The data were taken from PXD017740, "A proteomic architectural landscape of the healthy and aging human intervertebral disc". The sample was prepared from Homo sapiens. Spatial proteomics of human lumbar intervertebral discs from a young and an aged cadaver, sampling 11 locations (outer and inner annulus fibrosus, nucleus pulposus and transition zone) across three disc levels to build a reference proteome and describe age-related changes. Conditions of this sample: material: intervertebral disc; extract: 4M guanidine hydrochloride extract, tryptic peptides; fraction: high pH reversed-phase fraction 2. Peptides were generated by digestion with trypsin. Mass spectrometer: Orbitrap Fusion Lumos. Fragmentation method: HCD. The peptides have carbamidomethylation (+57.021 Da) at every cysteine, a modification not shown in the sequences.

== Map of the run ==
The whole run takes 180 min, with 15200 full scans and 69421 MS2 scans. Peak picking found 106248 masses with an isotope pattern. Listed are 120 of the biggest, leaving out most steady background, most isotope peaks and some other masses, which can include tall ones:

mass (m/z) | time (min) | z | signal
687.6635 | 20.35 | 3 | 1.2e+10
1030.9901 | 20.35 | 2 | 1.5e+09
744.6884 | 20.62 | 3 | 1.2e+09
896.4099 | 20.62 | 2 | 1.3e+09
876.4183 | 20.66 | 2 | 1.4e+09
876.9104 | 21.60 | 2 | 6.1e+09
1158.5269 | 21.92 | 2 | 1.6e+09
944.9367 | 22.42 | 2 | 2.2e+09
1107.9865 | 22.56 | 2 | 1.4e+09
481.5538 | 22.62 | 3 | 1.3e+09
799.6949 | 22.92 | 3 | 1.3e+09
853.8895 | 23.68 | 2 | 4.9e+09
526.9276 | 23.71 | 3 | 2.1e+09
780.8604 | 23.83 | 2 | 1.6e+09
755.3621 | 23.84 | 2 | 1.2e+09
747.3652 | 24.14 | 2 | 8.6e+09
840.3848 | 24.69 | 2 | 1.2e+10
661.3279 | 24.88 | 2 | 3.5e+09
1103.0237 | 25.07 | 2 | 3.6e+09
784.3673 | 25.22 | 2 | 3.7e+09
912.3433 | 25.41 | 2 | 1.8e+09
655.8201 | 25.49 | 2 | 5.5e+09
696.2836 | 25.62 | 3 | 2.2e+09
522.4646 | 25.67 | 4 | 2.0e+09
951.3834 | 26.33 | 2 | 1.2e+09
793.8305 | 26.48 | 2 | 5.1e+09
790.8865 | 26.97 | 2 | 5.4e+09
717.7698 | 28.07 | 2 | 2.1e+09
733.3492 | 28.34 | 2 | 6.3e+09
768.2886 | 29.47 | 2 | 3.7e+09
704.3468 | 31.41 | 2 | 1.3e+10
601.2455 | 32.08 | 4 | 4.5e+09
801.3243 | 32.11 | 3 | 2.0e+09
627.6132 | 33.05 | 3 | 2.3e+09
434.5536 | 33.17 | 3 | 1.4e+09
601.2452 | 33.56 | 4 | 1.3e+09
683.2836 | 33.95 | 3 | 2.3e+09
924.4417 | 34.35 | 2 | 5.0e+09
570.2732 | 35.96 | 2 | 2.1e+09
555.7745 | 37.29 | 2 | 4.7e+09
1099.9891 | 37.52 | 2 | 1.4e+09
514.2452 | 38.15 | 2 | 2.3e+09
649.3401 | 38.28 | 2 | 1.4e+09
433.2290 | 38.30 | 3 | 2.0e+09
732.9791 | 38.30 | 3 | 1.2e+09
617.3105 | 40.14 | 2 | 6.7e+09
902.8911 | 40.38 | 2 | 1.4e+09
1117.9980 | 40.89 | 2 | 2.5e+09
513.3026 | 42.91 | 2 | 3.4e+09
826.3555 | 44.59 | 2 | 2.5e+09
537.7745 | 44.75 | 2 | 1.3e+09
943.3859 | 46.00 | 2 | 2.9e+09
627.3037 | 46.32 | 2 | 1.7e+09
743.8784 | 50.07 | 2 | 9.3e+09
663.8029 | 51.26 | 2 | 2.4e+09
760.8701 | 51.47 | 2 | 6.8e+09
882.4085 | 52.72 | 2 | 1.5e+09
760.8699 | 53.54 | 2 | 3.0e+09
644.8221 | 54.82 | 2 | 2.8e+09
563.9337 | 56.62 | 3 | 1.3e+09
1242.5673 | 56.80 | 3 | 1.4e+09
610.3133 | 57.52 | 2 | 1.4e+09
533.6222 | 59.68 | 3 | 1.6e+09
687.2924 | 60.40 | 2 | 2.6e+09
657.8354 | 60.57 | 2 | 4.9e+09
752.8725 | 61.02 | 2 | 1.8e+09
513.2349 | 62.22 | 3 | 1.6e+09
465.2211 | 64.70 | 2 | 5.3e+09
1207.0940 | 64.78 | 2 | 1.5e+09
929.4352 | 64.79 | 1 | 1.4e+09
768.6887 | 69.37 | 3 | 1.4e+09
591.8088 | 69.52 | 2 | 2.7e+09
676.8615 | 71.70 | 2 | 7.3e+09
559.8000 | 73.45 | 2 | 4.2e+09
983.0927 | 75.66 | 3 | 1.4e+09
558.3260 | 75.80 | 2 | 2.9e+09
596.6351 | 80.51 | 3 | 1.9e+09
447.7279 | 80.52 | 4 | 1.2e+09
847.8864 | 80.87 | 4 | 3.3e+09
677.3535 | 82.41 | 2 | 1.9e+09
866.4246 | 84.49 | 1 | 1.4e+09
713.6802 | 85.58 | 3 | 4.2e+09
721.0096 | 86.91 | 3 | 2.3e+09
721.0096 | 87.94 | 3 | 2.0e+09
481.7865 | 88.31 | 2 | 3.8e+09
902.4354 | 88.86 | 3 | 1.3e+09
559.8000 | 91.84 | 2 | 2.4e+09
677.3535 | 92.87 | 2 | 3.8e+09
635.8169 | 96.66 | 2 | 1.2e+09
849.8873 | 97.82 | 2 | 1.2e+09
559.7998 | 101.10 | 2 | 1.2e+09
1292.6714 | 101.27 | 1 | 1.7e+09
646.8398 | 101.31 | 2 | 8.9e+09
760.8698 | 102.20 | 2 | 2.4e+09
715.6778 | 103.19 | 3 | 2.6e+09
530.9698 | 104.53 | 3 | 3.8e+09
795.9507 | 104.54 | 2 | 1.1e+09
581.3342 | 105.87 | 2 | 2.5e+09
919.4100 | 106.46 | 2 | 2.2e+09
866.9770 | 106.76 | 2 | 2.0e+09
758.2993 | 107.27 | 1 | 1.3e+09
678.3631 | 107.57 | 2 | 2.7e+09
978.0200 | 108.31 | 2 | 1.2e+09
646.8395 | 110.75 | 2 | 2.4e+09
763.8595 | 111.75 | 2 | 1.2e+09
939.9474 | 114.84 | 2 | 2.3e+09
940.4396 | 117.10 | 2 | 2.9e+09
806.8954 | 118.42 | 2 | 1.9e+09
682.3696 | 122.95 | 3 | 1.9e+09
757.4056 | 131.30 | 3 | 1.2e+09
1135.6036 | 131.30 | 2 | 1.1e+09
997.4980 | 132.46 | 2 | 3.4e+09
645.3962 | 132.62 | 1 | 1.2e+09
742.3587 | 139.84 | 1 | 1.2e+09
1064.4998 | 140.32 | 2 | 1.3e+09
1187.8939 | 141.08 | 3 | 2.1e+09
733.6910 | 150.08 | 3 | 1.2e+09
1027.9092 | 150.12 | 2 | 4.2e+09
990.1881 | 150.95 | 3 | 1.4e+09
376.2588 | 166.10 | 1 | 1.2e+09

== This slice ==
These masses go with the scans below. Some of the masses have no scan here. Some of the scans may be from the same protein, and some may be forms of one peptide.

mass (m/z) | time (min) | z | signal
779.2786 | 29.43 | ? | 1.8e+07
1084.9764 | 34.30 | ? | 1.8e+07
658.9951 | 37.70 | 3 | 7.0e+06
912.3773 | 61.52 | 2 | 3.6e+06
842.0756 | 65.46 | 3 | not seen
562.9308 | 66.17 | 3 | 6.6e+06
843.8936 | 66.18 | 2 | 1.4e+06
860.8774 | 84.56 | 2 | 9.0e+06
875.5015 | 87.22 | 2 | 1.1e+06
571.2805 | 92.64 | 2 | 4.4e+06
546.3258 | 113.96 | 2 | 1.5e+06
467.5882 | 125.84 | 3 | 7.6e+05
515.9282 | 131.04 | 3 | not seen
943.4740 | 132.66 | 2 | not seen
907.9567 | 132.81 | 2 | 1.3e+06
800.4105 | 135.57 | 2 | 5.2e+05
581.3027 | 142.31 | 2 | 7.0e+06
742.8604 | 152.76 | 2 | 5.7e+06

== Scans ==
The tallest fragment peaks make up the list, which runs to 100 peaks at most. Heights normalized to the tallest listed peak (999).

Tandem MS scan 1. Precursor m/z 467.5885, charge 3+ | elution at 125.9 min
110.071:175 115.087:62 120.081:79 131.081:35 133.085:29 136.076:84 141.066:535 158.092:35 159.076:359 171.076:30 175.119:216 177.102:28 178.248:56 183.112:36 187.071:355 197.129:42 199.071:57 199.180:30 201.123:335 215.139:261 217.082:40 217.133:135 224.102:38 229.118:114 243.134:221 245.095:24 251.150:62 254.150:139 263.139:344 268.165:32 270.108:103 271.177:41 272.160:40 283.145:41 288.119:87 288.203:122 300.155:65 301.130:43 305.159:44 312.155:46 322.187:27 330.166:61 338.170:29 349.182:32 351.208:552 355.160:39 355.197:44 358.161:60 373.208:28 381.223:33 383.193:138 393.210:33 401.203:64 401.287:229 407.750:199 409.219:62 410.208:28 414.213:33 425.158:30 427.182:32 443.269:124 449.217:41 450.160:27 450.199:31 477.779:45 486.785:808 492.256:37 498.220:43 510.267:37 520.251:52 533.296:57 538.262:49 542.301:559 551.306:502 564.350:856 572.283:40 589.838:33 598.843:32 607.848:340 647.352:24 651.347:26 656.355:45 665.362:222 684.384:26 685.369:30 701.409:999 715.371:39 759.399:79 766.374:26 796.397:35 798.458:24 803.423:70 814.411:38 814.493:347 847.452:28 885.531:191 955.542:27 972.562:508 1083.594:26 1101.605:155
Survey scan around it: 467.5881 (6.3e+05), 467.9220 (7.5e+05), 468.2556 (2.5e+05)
Candidate: ADLESALHYILR (prob. 0.99)
Marked peaks: [(110.071, "imm. H"), (136.076, "imm. Y"), (158.092, "y1-NH3+"), (159.076, "a2+"), (175.119, "y1+"), (187.071, "b2+"), (199.071, "ES-H2O internal"), (201.123, "DL-CO internal"), (215.139, "LE-CO internal"), (217.082, "ES internal"), (229.118, "DL internal"), (243.134, "LE internal"), (251.150, "LH internal"), (270.108, "ESA-H2O internal"), (271.177, "y2-NH3+"), (272.160, "a3+"), (288.119, "ESA internal"), (288.203, "y2+"), (300.155, "b3+"), (301.130, "HY internal"), (312.155, "LES-H2O internal"), (322.187, "ALH internal"), (330.166, "LES internal"), (351.208, "y5++"), (358.161, "DLE internal"), (401.203, "LESA internal"), (401.287, "y3+"), (407.750, "y6++"), (409.219, "SALH internal"), (414.213, "LHY internal"), (443.269, "y7++"), (477.779, "y8-H2O++"), (486.785, "y8++"), (498.220, "b5-H2O+"), (542.301, "y9-H2O++"), (551.306, "y9++"), (564.350, "y4+"), (598.843, "y10-H2O++"), (607.848, "y10++"), (656.355, "y11-H2O++"), (665.362, "y11++"), (684.384, "y5-NH3+"), (701.409, "y5+"), (814.493, "y6+"), (885.531, "y7+"), (955.542, "y8-NH3+"), (972.562, "y8+"), (1083.594, "y9-H2O+"), (1101.605, "y9+")]

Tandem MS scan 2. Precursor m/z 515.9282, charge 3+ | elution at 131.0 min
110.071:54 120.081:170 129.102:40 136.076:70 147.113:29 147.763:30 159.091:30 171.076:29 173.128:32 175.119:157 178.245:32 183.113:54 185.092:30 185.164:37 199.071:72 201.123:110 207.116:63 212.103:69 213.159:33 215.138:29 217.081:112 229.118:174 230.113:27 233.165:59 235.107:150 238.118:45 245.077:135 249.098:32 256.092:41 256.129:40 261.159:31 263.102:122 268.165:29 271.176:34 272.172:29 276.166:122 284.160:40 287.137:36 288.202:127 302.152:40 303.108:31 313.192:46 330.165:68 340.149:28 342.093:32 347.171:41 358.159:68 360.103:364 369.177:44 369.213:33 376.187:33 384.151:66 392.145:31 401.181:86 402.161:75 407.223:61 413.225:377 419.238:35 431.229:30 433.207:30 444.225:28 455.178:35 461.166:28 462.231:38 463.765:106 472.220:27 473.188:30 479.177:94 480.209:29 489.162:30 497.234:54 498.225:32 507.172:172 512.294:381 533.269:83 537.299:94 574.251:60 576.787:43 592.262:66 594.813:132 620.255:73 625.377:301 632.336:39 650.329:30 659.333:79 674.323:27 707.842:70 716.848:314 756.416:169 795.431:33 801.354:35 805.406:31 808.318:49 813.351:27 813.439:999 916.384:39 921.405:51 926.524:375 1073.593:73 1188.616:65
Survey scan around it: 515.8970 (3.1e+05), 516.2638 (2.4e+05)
Candidate: LN(deam)EDFLGMLVHTR (prob. 0.99)
Marked peaks: [(110.071, "imm. H"), (120.081, "imm. F"), (175.119, "y1+"), (185.164, "LV-CO internal"), (201.123, "a2+"), (207.116, "y3++"), (213.159, "LV internal"), (217.081, "N(deam)E-CO internal"), (229.118, "b2+"), (233.165, "FL-CO internal"), (235.107, "DF-CO internal"), (245.077, "N(deam)E internal"), (261.159, "FL internal"), (263.102, "DF internal"), (276.166, "y2+"), (302.152, "LGM internal"), (313.192, "y5++"), (330.165, "a3+"), (340.149, "b3-H2O+"), (342.093, "N(deam)ED-H2O internal"), (358.159, "b3+"), (360.103, "N(deam)ED internal"), (376.187, "DFL internal"), (392.145, "EDF internal"), (407.223, "y7++"), (413.225, "y3+"), (433.207, "DFLG internal"), (455.178, "b4-H2O+"), (463.765, "y8++"), (473.188, "b4+"), (507.172, "N(deam)EDF internal"), (512.294, "y4+"), (537.299, "y9++"), (592.262, "a5+"), (594.813, "y10++"), (620.255, "b5+"), (625.377, "y5+"), (650.329, "y11-H2O++"), (659.333, "y11++"), (707.842, "y12-H2O++"), (716.848, "y12++"), (756.416, "y6+"), (795.431, "y7-H2O+"), (813.439, "y7+"), (921.405, "b8+"), (926.524, "y8+"), (1073.593, "y9+"), (1188.616, "y10+")]

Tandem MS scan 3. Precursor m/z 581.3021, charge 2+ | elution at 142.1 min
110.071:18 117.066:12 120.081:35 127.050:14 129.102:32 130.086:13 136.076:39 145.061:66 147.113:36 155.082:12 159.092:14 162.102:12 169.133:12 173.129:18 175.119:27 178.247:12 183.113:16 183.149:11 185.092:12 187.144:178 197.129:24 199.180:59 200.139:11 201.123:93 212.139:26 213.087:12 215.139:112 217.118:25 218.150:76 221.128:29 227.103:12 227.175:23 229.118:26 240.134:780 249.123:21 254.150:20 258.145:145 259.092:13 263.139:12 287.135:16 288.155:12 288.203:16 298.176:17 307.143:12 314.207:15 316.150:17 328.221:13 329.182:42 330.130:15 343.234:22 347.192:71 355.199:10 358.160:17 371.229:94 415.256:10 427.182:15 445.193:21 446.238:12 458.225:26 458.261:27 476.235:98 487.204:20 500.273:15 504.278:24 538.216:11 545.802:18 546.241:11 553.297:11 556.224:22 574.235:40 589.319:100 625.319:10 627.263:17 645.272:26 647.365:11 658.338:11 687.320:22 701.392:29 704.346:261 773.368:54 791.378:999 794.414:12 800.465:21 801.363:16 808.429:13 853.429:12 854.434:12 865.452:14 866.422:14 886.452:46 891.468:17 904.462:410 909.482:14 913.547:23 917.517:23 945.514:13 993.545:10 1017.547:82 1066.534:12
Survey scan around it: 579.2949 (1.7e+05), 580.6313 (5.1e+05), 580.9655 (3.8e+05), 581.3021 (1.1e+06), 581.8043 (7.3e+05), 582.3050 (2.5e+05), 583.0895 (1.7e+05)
Candidate: unidentified

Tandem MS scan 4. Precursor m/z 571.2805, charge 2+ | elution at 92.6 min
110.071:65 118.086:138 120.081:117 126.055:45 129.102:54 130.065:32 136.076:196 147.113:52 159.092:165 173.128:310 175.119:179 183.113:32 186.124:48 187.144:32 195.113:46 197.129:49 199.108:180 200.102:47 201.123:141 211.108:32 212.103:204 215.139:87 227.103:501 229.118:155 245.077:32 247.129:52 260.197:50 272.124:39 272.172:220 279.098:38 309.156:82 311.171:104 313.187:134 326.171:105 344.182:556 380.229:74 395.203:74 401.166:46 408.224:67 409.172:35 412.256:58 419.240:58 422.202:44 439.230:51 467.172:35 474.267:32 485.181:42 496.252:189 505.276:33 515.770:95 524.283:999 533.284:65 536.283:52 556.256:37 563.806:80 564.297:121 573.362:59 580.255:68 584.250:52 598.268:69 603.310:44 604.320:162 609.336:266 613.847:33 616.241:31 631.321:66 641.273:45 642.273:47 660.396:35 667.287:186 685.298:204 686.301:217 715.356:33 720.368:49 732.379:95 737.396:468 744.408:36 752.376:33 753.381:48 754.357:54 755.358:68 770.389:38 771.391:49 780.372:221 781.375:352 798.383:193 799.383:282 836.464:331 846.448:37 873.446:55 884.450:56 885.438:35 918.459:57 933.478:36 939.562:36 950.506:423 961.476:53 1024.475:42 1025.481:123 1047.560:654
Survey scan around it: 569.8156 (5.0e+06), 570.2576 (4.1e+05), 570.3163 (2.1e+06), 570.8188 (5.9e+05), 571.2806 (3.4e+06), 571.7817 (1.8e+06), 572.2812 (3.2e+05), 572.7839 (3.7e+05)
Candidate: SLMDHTIPEV (prob. 0.90)
Marked peaks: [(110.071, "imm. H"), (118.086, "y1+"), (173.128, "a2+"), (183.113, "b2-H2O+"), (201.123, "b2+"), (229.118, "y2-H2O+"), (247.129, "y2+"), (326.171, "y3-H2O+"), (344.182, "y3+"), (485.181, "MDHT internal"), (556.256, "a5+"), (584.250, "b5+"), (667.287, "b6-H2O+"), (685.298, "b6+"), (770.389, "a7+"), (780.372, "b7-H2O+"), (798.383, "b7+"), (1024.475, "b9+")]

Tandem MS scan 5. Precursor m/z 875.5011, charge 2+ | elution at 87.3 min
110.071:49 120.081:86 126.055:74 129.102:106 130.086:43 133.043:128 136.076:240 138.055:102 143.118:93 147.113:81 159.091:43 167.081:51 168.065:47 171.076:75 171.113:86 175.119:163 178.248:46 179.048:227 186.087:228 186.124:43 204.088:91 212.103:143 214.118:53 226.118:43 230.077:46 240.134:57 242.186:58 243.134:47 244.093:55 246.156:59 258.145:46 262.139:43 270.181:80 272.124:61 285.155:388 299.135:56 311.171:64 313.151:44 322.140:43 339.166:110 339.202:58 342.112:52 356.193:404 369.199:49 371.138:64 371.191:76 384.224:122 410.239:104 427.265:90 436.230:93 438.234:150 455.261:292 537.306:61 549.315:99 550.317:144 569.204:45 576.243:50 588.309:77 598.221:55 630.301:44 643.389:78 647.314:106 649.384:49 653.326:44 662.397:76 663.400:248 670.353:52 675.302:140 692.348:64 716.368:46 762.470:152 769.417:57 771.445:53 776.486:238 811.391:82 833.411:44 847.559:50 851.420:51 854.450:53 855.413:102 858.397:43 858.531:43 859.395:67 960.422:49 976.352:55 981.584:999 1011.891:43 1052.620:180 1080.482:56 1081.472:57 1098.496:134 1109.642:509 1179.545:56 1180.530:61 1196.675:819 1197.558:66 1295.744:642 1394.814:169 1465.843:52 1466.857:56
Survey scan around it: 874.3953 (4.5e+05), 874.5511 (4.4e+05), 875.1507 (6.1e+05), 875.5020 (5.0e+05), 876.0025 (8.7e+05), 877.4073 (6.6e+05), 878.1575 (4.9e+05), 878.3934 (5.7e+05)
Candidate: ANVAVVSGAPLQGQLVAR (prob. 0.98)
Marked peaks: [(143.118, "VA-CO internal"), (171.113, "VA internal"), (175.119, "y1+"), (186.087, "b2+"), (186.124, "NV-CO internal"), (214.118, "NV internal"), (226.118, "GAP internal"), (246.156, "y2+"), (270.181, "VAV internal"), (285.155, "b3+"), (313.151, "SGAP internal"), (339.166, "b4-NH3+"), (339.202, "PLQ internal"), (356.193, "b4+"), (384.224, "NVAV internal"), (410.239, "APLQ internal"), (427.265, "a5+"), (438.234, "b5-NH3+"), (455.261, "b5+"), (537.306, "b6-NH3+"), (643.389, "y6+"), (769.417, "b9+"), (771.445, "y7+"), (981.584, "y9+"), (1052.620, "y10+"), (1109.642, "y11+"), (1196.675, "y12+"), (1295.744, "y13+"), (1394.814, "y14+"), (1465.843, "y15+"), (1466.857, "y15+ 13C")]

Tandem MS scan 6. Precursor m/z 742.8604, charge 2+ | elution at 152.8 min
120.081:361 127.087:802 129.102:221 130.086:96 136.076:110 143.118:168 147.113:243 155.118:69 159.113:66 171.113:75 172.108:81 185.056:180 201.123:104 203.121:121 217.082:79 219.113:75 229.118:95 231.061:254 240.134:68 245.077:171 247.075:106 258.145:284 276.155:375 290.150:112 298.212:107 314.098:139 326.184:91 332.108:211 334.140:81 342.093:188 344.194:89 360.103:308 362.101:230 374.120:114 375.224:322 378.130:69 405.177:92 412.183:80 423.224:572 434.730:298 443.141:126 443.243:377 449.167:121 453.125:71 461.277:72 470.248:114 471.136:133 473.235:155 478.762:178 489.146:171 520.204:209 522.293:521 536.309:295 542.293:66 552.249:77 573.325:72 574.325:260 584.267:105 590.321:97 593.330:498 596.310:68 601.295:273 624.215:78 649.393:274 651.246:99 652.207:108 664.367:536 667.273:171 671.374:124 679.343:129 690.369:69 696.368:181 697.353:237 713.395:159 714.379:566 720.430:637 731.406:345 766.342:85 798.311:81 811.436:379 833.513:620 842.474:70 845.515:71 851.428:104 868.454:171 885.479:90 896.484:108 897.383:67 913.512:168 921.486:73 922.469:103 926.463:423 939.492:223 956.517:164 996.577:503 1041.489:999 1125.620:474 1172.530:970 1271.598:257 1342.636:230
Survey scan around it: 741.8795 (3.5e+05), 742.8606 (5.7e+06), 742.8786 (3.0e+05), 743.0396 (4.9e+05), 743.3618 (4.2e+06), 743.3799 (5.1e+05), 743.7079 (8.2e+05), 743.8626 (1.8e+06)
Candidate: N(deam)N(deam)EEYLALIFEK (prob. 0.99)
Marked peaks: [(120.081, "imm. F"), (129.102, "y1-H2O+"), (130.086, "y1-NH3+"), (136.076, "imm. Y"), (147.113, "y1+"), (231.061, "b2+"), (258.145, "y2-H2O+"), (276.155, "y2+"), (298.212, "LAL internal"), (332.108, "a3+"), (342.093, "b3-H2O+"), (360.103, "b3+"), (374.120, "N(deam)EE internal"), (423.224, "y3+"), (461.277, "YLAL internal"), (471.136, "b4-H2O+"), (489.146, "b4+"), (536.309, "y4+"), (624.215, "a5+"), (649.393, "y5+"), (652.207, "b5+"), (720.430, "y6+"), (833.513, "y7+"), (996.577, "y8+"), (1125.620, "y9+")]

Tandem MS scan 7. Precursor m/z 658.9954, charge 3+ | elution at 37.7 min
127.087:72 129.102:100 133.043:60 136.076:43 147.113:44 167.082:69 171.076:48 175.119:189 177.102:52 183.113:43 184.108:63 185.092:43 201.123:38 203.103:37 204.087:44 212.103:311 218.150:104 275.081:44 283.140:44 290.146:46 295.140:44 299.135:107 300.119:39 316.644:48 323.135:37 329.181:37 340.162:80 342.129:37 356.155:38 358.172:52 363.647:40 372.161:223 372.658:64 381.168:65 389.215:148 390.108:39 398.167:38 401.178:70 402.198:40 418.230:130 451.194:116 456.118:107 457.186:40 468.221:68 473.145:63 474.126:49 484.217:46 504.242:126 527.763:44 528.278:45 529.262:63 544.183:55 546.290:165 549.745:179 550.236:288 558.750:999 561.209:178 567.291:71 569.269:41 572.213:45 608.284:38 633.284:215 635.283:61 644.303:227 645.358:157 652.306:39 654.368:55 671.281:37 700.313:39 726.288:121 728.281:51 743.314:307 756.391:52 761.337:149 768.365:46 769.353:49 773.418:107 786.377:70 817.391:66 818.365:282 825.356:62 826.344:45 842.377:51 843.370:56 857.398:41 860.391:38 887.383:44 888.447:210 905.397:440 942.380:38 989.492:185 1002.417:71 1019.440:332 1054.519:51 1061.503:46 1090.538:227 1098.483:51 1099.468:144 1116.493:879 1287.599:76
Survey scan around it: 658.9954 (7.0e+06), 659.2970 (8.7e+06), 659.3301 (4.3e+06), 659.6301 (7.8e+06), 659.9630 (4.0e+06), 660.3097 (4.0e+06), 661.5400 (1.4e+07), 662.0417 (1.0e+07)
Candidate: EGK(carb)QVGSGVTTDQVQAEAK (prob. 0.85); (carb)-EGKQVGSGVTTDQVQAEAK (prob. 0.05)
The peaks do not settle the modification site.
Marked peaks (best match): [(129.102, "y1-H2O+"), (147.113, "y1+"), (171.076, "b3-NH3++"), (201.123, "y2-NH3+"), (218.150, "y2+"), (329.181, "y3-H2O+"), (340.162, "b3-H2O+"), (358.172, "b3+"), (418.230, "y4+"), (468.221, "b4-H2O+"), (528.278, "y5-H2O+"), (529.262, "y5-NH3+"), (546.290, "y5+"), (567.291, "b5-H2O+"), (645.358, "y6+"), (756.391, "y7-NH3+"), (768.365, "b8-H2O+"), (769.353, "b8-NH3+"), (773.418, "y7+"), (786.377, "b8+"), (888.447, "y8+"), (989.492, "y9+"), (1090.538, "y10+")]

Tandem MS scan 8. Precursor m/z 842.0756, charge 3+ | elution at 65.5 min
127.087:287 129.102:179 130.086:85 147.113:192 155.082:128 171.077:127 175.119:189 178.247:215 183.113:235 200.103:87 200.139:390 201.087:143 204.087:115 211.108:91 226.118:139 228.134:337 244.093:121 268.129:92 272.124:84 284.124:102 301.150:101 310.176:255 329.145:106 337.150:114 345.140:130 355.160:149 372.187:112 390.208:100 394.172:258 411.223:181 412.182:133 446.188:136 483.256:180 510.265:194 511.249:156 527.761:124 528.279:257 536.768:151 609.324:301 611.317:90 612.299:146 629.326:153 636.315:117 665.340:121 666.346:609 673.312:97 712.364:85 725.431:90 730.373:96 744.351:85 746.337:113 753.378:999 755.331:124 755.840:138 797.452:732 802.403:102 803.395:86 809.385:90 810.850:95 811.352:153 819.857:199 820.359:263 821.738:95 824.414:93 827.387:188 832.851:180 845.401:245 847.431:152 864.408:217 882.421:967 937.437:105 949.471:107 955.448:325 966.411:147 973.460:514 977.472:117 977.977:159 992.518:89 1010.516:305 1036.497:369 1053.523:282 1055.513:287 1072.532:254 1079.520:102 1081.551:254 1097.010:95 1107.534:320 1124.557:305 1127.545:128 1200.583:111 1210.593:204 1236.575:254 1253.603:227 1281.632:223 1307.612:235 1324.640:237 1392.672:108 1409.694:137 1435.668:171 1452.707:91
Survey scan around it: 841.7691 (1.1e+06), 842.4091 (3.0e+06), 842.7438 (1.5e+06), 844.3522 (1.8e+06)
Candidate: QVGSGVTTDQVQAEAK(carb)ESGPTTYK (prob. 0.90)
Marked peaks: [(127.087, "GP-CO internal"), (129.102, "y1-H2O+"), (130.086, "y1-NH3+"), (147.113, "y1+"), (155.082, "GP internal"), (200.103, "QA internal"), (200.139, "a2+"), (201.087, "AE internal"), (211.108, "b2-NH3+"), (228.134, "b2+"), (244.093, "DQ internal"), (268.129, "b3-NH3+"), (272.124, "AEA internal"), (301.150, "K(carb)E internal"), (310.176, "y2+"), (329.145, "QAE internal"), (345.140, "TDQ internal"), (355.160, "b4-NH3+"), (372.187, "b4+"), (411.223, "y3+"), (412.182, "b5-NH3+"), (446.188, "TTDQ internal"), (510.265, "b6-H2O+"), (511.249, "b6-NH3+"), (528.279, "b6+"), (609.324, "y5+"), (611.317, "b7-H2O+"), (612.299, "b7-NH3+"), (629.326, "b7+"), (666.346, "y6+"), (712.364, "b8-H2O+"), (730.373, "b8+"), (753.378, "y7+"), (827.387, "b9-H2O+"), (845.401, "b9+"), (864.408, "y8-H2O+"), (882.421, "y8+"), (955.448, "b10-H2O+"), (973.460, "b10+"), (1036.497, "y9-NH3+"), (1053.523, "y9+"), (1072.532, "b11+"), (1107.534, "y10-NH3+"), (1124.557, "y10+"), (1200.583, "b12+"), (1236.575, "y11-NH3+"), (1253.603, "y11+"), (1307.612, "y12-NH3+"), (1324.640, "y12+"), (1435.668, "y13-NH3+"), (1452.707, "y13+")]

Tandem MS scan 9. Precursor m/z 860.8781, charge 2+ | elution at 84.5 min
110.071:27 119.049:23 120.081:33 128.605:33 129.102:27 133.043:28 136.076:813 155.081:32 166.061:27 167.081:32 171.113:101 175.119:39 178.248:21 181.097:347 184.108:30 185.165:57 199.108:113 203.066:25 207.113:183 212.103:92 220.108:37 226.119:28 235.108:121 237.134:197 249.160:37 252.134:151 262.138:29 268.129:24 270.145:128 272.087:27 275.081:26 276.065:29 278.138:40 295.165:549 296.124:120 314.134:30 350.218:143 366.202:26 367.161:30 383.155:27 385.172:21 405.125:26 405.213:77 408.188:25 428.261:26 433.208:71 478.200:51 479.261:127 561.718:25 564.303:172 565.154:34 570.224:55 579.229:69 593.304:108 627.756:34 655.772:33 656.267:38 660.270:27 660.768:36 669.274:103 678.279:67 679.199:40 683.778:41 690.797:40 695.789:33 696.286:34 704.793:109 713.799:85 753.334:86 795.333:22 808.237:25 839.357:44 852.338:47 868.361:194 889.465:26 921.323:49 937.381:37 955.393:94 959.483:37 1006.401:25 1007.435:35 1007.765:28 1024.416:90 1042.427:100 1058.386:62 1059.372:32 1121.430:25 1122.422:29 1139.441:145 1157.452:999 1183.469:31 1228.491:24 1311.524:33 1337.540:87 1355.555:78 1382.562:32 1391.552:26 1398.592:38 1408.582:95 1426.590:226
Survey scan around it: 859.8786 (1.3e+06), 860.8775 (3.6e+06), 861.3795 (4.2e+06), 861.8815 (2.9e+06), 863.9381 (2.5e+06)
Candidate: VHIENCDSSDPTAYL (prob. 0.99)
Marked peaks: [(110.071, "imm. H"), (133.043, "imm. C(cam)"), (136.076, "imm. Y"), (171.113, "PT-CO internal"), (181.097, "PT-H2O internal"), (199.108, "PT internal"), (203.066, "DS internal"), (207.113, "AY-CO internal"), (235.108, "AY internal"), (237.134, "b2+"), (252.134, "PTA-H2O internal"), (270.145, "PTA internal"), (275.081, "NC internal"), (276.065, "CD internal"), (295.165, "y2+"), (296.124, "DPT-H2O internal"), (314.134, "DPT internal"), (350.218, "b3+"), (366.202, "y3+"), (385.172, "DPTA internal"), (405.125, "DSSD internal"), (433.208, "PTAY internal"), (478.200, "b8++"), (479.261, "b4+"), (564.303, "y5+"), (570.224, "b10-H2O++"), (579.229, "b10++"), (593.304, "b5+"), (627.756, "b11++"), (669.274, "b12-H2O++"), (678.279, "b12++"), (704.793, "b13-H2O++"), (713.799, "b13++"), (753.334, "b6+"), (795.333, "b14++"), (868.361, "b7+"), (937.381, "b8-H2O+"), (955.393, "b8+"), (1024.416, "b9-H2O+"), (1042.427, "b9+"), (1139.441, "b10-H2O+"), (1157.452, "b10+"), (1337.540, "b12-H2O+"), (1355.555, "b12+"), (1398.592, "a13+"), (1408.582, "b13-H2O+"), (1426.590, "b13+")]

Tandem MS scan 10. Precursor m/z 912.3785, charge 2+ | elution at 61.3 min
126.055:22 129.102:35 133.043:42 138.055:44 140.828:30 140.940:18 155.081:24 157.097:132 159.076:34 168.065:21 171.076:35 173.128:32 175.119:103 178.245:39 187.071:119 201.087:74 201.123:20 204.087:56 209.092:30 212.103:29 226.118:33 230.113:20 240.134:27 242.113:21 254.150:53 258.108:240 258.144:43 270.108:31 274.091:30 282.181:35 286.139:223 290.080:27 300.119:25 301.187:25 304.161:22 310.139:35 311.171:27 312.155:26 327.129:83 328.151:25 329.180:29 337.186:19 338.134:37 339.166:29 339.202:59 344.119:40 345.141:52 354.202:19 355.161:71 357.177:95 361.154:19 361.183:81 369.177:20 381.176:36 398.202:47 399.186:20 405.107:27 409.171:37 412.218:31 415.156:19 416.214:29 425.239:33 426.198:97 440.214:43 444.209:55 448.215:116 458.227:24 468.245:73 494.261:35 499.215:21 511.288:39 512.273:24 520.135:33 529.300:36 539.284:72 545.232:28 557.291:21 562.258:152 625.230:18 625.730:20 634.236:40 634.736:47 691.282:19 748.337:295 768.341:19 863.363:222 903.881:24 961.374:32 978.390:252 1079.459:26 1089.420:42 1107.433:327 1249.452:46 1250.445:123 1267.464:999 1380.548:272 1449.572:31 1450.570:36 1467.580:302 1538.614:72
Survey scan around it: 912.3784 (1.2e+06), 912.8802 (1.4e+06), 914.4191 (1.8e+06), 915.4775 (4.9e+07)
Candidate: VGEASICEDDWNSGER (prob. 0.99)
Marked peaks: [(129.102, "a2+"), (133.043, "imm. C(cam)"), (157.097, "b2+"), (159.076, "AS internal"), (173.128, "SI-CO internal"), (175.119, "y1+"), (187.071, "GE internal"), (201.087, "EA internal"), (201.123, "SI internal"), (258.108, "GEA internal"), (258.144, "a3+"), (286.139, "b3+"), (290.080, "CE internal"), (304.161, "y2+"), (329.180, "a4+"), (339.166, "b4-H2O+"), (345.141, "GEAS internal"), (357.177, "b4+"), (361.154, "SIC internal"), (361.183, "y3+"), (405.107, "CED internal"), (416.214, "a5+"), (426.198, "b5-H2O+"), (444.209, "b5+"), (448.215, "y4+"), (520.135, "CEDD internal"), (529.300, "a6+"), (539.284, "b6-H2O+"), (545.232, "y5-NH3+"), (557.291, "b6+"), (562.258, "y5+"), (625.230, "y10-H2O++"), (625.730, "y10-H2O++ 13C"), (634.236, "y10++"), (634.736, "y10++ 13C"), (748.337, "y6+"), (863.363, "y7+"), (978.390, "y8+"), (1089.420, "y9-H2O+"), (1107.433, "y9+"), (1249.452, "y10-H2O+"), (1250.445, "y10-NH3+"), (1267.464, "y10+"), (1380.548, "y11+"), (1449.572, "y12-H2O+"), (1450.570, "y12-H2O+ 13C"), (1467.580, "y12+"), (1538.614, "y13+")]

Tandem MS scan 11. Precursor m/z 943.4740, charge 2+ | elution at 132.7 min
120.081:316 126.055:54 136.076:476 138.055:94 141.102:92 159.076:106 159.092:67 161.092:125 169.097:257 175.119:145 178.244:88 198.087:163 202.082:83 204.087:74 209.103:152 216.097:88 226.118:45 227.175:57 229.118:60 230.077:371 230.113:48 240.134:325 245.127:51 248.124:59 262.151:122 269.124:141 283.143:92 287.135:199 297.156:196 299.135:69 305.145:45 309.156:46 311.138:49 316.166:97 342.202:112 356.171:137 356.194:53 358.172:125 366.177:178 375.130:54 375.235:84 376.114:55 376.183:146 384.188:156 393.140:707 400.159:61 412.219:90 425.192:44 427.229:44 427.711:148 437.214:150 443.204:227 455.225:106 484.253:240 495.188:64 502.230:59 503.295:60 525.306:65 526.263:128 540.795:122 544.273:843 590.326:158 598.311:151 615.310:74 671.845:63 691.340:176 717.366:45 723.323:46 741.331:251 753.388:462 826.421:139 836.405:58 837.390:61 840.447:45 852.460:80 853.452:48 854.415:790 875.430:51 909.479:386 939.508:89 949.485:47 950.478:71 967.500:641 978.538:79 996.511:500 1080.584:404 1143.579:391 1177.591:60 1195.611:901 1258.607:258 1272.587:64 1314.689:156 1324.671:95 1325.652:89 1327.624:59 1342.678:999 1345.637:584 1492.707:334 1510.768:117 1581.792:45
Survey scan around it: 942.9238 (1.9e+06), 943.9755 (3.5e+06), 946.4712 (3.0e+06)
Candidate: AHFSPSNIILDFPAAGSAA (prob. 0.99)
Marked peaks: [(120.081, "imm. F"), (141.102, "PA-CO internal"), (159.076, "SA internal"), (161.092, "y2+"), (169.097, "PA internal"), (198.087, "AGS-H2O internal"), (202.082, "SN internal"), (209.103, "b2+"), (216.097, "AGS internal"), (227.175, "II internal"), (229.118, "LD internal"), (230.113, "y3-H2O+"), (240.134, "PAA internal"), (245.127, "FP internal"), (248.124, "y3+"), (287.135, "y4-H2O+"), (297.156, "PAAG internal"), (299.135, "PSN internal"), (305.145, "y4+"), (316.166, "FPA internal"), (342.202, "ILD internal"), (356.171, "b3+"), (358.172, "y5-H2O+"), (376.183, "y5+"), (384.188, "PAAGS internal"), (412.219, "PSNI internal"), (425.192, "b4-H2O+"), (443.204, "b4+"), (455.225, "PAAGSA internal"), (484.253, "b9++"), (525.306, "PSNII internal"), (526.263, "y7-H2O+"), (540.795, "b10++"), (544.273, "y7+"), (598.311, "b11++"), (671.845, "b12++"), (691.340, "y8+"), (723.323, "b7-H2O+"), (741.331, "b7+"), (826.421, "a8+"), (836.405, "b8-H2O+"), (837.390, "b8-NH3+"), (854.415, "b8+"), (939.508, "a9+"), (949.485, "b9-H2O+"), (950.478, "b9-NH3+"), (967.500, "b9+"), (1080.584, "b10+"), (1177.591, "b11-H2O+"), (1195.611, "b11+"), (1314.689, "a12+"), (1324.671, "b12-H2O+"), (1325.652, "b12-NH3+"), (1342.678, "b12+"), (1510.768, "b14+"), (1581.792, "b15+")]

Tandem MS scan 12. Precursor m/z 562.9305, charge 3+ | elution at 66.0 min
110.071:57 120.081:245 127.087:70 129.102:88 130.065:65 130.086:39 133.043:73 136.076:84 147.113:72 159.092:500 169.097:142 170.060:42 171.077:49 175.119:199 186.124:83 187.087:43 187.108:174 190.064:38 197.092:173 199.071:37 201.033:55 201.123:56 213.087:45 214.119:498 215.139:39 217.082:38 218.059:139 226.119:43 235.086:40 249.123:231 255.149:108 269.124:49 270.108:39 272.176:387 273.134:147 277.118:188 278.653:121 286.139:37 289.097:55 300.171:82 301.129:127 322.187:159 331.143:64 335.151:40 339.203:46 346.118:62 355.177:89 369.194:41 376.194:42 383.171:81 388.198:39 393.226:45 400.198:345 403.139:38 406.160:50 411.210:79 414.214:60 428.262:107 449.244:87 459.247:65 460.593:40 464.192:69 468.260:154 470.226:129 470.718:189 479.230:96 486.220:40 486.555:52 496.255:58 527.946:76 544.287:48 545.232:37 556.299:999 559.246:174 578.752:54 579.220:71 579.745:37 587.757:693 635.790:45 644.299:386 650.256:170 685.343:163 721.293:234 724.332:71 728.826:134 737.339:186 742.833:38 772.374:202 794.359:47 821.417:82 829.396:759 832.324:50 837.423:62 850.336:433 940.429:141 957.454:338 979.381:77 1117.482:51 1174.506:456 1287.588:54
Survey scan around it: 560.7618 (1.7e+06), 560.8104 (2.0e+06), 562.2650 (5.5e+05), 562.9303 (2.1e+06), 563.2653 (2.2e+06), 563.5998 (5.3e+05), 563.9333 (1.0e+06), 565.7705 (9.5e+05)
Candidate: VNWIGCQGSEPHFR (prob. 0.99)
Marked peaks: [(110.071, "imm. H"), (120.081, "imm. F"), (133.043, "imm. C(cam)"), (159.092, "imm. W"), (175.119, "y1+"), (186.124, "a2+"), (190.064, "GC-CO internal"), (197.092, "b2-NH3+"), (199.071, "SE-H2O internal"), (214.119, "b2+"), (217.082, "SE internal"), (218.059, "GC internal"), (272.176, "WI-CO internal"), (273.134, "NW-CO internal"), (278.653, "y4++"), (289.097, "CQ internal"), (300.171, "WI internal"), (301.129, "NW internal"), (322.187, "y2+"), (331.143, "IGC internal"), (346.118, "GCQ internal"), (383.171, "b3-NH3+"), (400.198, "b3+"), (403.139, "GCQG internal"), (414.214, "NWI internal"), (459.247, "y3+"), (470.226, "y8-H2O++"), (470.718, "y8-NH3++"), (479.230, "y8++"), (496.255, "b4-NH3+"), (556.299, "y4+"), (559.246, "y9++"), (578.752, "y10-H2O++"), (587.757, "y10++"), (635.790, "y11-NH3++"), (644.299, "y11++"), (685.343, "y5+"), (728.826, "y12-NH3++"), (737.339, "y12++"), (772.374, "y6+"), (794.359, "y13++"), (829.396, "y7+"), (940.429, "y8-NH3+"), (957.454, "y8+"), (1117.482, "y9+"), (1174.506, "y10+"), (1287.588, "y11+")]

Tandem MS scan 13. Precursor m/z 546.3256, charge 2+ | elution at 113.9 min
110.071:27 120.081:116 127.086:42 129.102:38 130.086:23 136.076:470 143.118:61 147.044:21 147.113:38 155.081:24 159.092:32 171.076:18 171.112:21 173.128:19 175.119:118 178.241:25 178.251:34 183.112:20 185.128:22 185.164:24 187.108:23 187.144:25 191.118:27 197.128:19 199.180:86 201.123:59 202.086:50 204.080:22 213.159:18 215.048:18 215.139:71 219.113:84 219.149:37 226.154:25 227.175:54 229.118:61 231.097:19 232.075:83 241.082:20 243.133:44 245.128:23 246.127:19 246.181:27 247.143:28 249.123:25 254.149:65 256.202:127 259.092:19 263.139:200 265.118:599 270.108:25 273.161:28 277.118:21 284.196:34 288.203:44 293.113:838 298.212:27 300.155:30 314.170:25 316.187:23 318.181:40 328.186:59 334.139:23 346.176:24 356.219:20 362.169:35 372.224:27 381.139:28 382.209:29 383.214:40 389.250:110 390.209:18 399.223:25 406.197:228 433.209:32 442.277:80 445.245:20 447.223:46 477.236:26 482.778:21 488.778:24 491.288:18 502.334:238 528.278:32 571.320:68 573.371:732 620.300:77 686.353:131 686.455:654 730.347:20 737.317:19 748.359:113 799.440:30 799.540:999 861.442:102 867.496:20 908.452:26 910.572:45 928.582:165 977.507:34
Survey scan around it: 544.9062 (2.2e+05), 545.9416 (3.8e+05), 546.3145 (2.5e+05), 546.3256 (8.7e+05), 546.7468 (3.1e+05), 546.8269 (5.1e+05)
Candidate: YELLALTIR (prob. 0.99)
Marked peaks: [(136.076, "imm. Y"), (175.119, "y1+"), (185.128, "LA internal"), (187.144, "LT-CO internal"), (197.128, "LT-H2O internal"), (199.180, "LL-CO internal"), (215.139, "LT internal"), (227.175, "LL internal"), (243.133, "EL internal"), (265.118, "a2+"), (288.203, "y2+"), (293.113, "b2+"), (298.212, "LLA internal"), (356.219, "ELL internal"), (372.224, "y3-NH3+"), (389.250, "y3+"), (406.197, "b3+"), (502.334, "y4+"), (573.371, "y5+"), (686.455, "y6+"), (799.540, "y7+"), (910.572, "y8-H2O+"), (928.582, "y8+")]

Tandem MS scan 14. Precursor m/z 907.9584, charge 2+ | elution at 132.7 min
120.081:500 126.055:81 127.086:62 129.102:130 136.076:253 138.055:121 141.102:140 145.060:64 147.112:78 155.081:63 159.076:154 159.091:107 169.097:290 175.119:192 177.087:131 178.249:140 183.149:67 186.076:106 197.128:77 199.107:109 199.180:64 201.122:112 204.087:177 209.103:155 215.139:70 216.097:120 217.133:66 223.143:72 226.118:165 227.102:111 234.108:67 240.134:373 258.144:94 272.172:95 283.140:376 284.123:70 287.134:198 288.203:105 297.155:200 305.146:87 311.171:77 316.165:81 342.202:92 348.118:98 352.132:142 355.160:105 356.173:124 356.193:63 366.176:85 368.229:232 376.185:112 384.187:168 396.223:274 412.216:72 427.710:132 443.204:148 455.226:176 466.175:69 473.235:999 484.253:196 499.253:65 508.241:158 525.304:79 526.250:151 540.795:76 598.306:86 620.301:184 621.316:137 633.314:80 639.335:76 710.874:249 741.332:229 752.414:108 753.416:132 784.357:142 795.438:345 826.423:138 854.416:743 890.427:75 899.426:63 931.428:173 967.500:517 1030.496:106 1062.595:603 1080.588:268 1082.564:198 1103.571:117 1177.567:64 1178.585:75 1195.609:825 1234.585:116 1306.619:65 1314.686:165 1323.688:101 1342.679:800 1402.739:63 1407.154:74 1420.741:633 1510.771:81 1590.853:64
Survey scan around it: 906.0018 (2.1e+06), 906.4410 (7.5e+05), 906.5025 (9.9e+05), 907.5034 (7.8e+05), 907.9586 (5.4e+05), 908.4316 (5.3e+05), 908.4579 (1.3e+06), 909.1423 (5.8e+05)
Against scan 11, the neutral mass is about 71.03 Da lighter. Shared peaks include that scan's b9+, b9++, b10+, b10++, b11+, b11++, b12+ and b14+. Moved by the same mass: that scan's y3+ to 177.087 (y2+ here), y4+ to 234.108 (y3+ here), y5+ to 305.146 (y4+ here), y7+ to 473.235 (y6+ here), y8+ to 620.301 (y7+ here).
Candidate: AHFSPSNIILDFPAAGSA (prob. 0.99)
Marked peaks: [(120.081, "imm. F"), (141.102, "PA-CO internal"), (145.060, "GS internal"), (159.076, "y2-H2O+"), (169.097, "PA internal"), (177.087, "y2+"), (209.103, "b2+"), (216.097, "y3-H2O+"), (234.108, "y3+"), (240.134, "PAA internal"), (287.134, "y4-H2O+"), (297.155, "PAAG internal"), (305.146, "y4+"), (316.165, "FPA internal"), (342.202, "ILD internal"), (356.173, "b3+"), (376.185, "y5+"), (384.187, "PAAGS internal"), (412.216, "PSNI internal"), (443.204, "b4+"), (455.226, "y6-H2O+"), (473.235, "y6+"), (484.253, "b9++"), (525.304, "PSNII internal"), (540.795, "b10++"), (598.306, "b11++"), (620.301, "y7+"), (741.332, "b7+"), (826.423, "a8+"), (854.416, "b8+"), (967.500, "b9+"), (1080.588, "b10+"), (1178.585, "b11-NH3+"), (1195.609, "b11+"), (1314.686, "a12+"), (1342.679, "b12+"), (1510.771, "b14+")]

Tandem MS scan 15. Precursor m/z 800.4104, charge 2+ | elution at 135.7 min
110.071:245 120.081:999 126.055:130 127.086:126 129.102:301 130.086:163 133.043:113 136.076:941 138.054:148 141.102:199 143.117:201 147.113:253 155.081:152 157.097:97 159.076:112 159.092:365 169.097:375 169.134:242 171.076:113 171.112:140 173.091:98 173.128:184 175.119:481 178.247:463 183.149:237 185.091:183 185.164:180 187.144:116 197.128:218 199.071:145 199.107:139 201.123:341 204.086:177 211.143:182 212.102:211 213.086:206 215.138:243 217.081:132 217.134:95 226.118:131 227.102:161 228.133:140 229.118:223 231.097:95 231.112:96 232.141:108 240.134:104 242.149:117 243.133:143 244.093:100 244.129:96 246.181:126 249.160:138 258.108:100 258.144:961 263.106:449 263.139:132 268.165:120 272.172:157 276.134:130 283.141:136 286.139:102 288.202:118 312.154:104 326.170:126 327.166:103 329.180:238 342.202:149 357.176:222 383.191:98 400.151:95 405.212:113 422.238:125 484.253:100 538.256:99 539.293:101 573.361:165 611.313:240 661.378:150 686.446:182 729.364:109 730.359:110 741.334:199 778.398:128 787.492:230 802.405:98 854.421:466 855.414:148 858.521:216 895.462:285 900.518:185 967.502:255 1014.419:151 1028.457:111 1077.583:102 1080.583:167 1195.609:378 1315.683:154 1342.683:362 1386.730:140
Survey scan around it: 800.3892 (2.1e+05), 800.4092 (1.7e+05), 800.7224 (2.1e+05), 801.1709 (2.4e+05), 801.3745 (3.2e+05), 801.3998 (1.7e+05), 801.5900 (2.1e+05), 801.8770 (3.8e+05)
Against scan 14, the neutral mass is about 215.10 Da lighter. Recurring here: scan 14's b7+, b8+, b9+, b9++, b10+, b11+ and b12+. Moved by the same mass: that scan's y6+ to 258.144 (y3+ here), y7+ to 405.212 (y4+ here).
Candidate: AHFSPSNIILDFPAA (prob. 0.85); something unlisted (prob. 0.15)
Marked peaks: [(110.071, "imm. H"), (120.081, "imm. F"), (240.134, "y3-H2O+"), (258.144, "y3+"), (342.202, "ILD internal"), (405.212, "y4+"), (484.253, "b9++"), (741.334, "b7+"), (854.421, "b8+"), (967.502, "b9+"), (1080.583, "b10+"), (1195.609, "b11+"), (1342.683, "b12+")]

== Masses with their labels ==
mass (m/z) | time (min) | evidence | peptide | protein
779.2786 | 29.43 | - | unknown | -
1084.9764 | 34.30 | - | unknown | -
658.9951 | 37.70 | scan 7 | EGK(carb)QVGSGVTTDQVQAEAK (site uncertain) | IGHM (or a close relative)
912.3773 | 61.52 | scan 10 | VGEASICEDDWNSGER | IGHM
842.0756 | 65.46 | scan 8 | QVGSGVTTDQVQAEAK(carb)ESGPTTYK | IGHM (or a close relative)
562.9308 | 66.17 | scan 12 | VNWIGCQGSEPHFR | QSOX1
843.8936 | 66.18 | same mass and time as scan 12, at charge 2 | VNWIGCQGSEPHFR | QSOX1
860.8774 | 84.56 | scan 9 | VHIENCDSSDPTAYL | LECT2
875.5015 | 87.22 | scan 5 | ANVAVVSGAPLQGQLVAR | SDCBP
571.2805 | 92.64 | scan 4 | SLMDHTIPEV | SDCBP
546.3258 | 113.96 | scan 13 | YELLALTIR | FIBIN
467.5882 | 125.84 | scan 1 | ADLESALHYILR | QSOX1
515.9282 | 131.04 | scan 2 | LN(deam)EDFLGMLVHTR | FIBIN
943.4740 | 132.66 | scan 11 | AHFSPSNIILDFPAAGSAA | QSOX1
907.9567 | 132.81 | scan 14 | AHFSPSNIILDFPAAGSA | QSOX1
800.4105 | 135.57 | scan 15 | AHFSPSNIILDFPAA | QSOX1
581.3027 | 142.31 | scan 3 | unknown | -
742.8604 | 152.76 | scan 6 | N(deam)N(deam)EEYLALIFEK | QSOX1

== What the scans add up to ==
- Scans 1, 6, 11, 12, 14 and 15: 6 peptides of Sulfhydryl oxidase 1 (QSOX1, O00391). These scans cover residues 183-194, 302-313, 388-401 and 533-551 of its 747 residues.
- Scans 2 and 13: 2 peptides of Fin bud initiation factor homolog (FIBIN, Q8TAL6). These scans cover residues 158-170 and 187-195 of its 211 residues.
- Scans 4 and 5: 2 peptides of Syntenin-1 (SDCBP, O00560). These scans cover residues 68-85 and 289-298 of its 298 residues.
- Scans 7, 8 and 10: 3 peptides of Immunoglobulin heavy constant mu (IGHM, P01871). These scans cover residues 151-177 and 285-300 of its 474 residues. 2 of the peptides could also come from a close relative.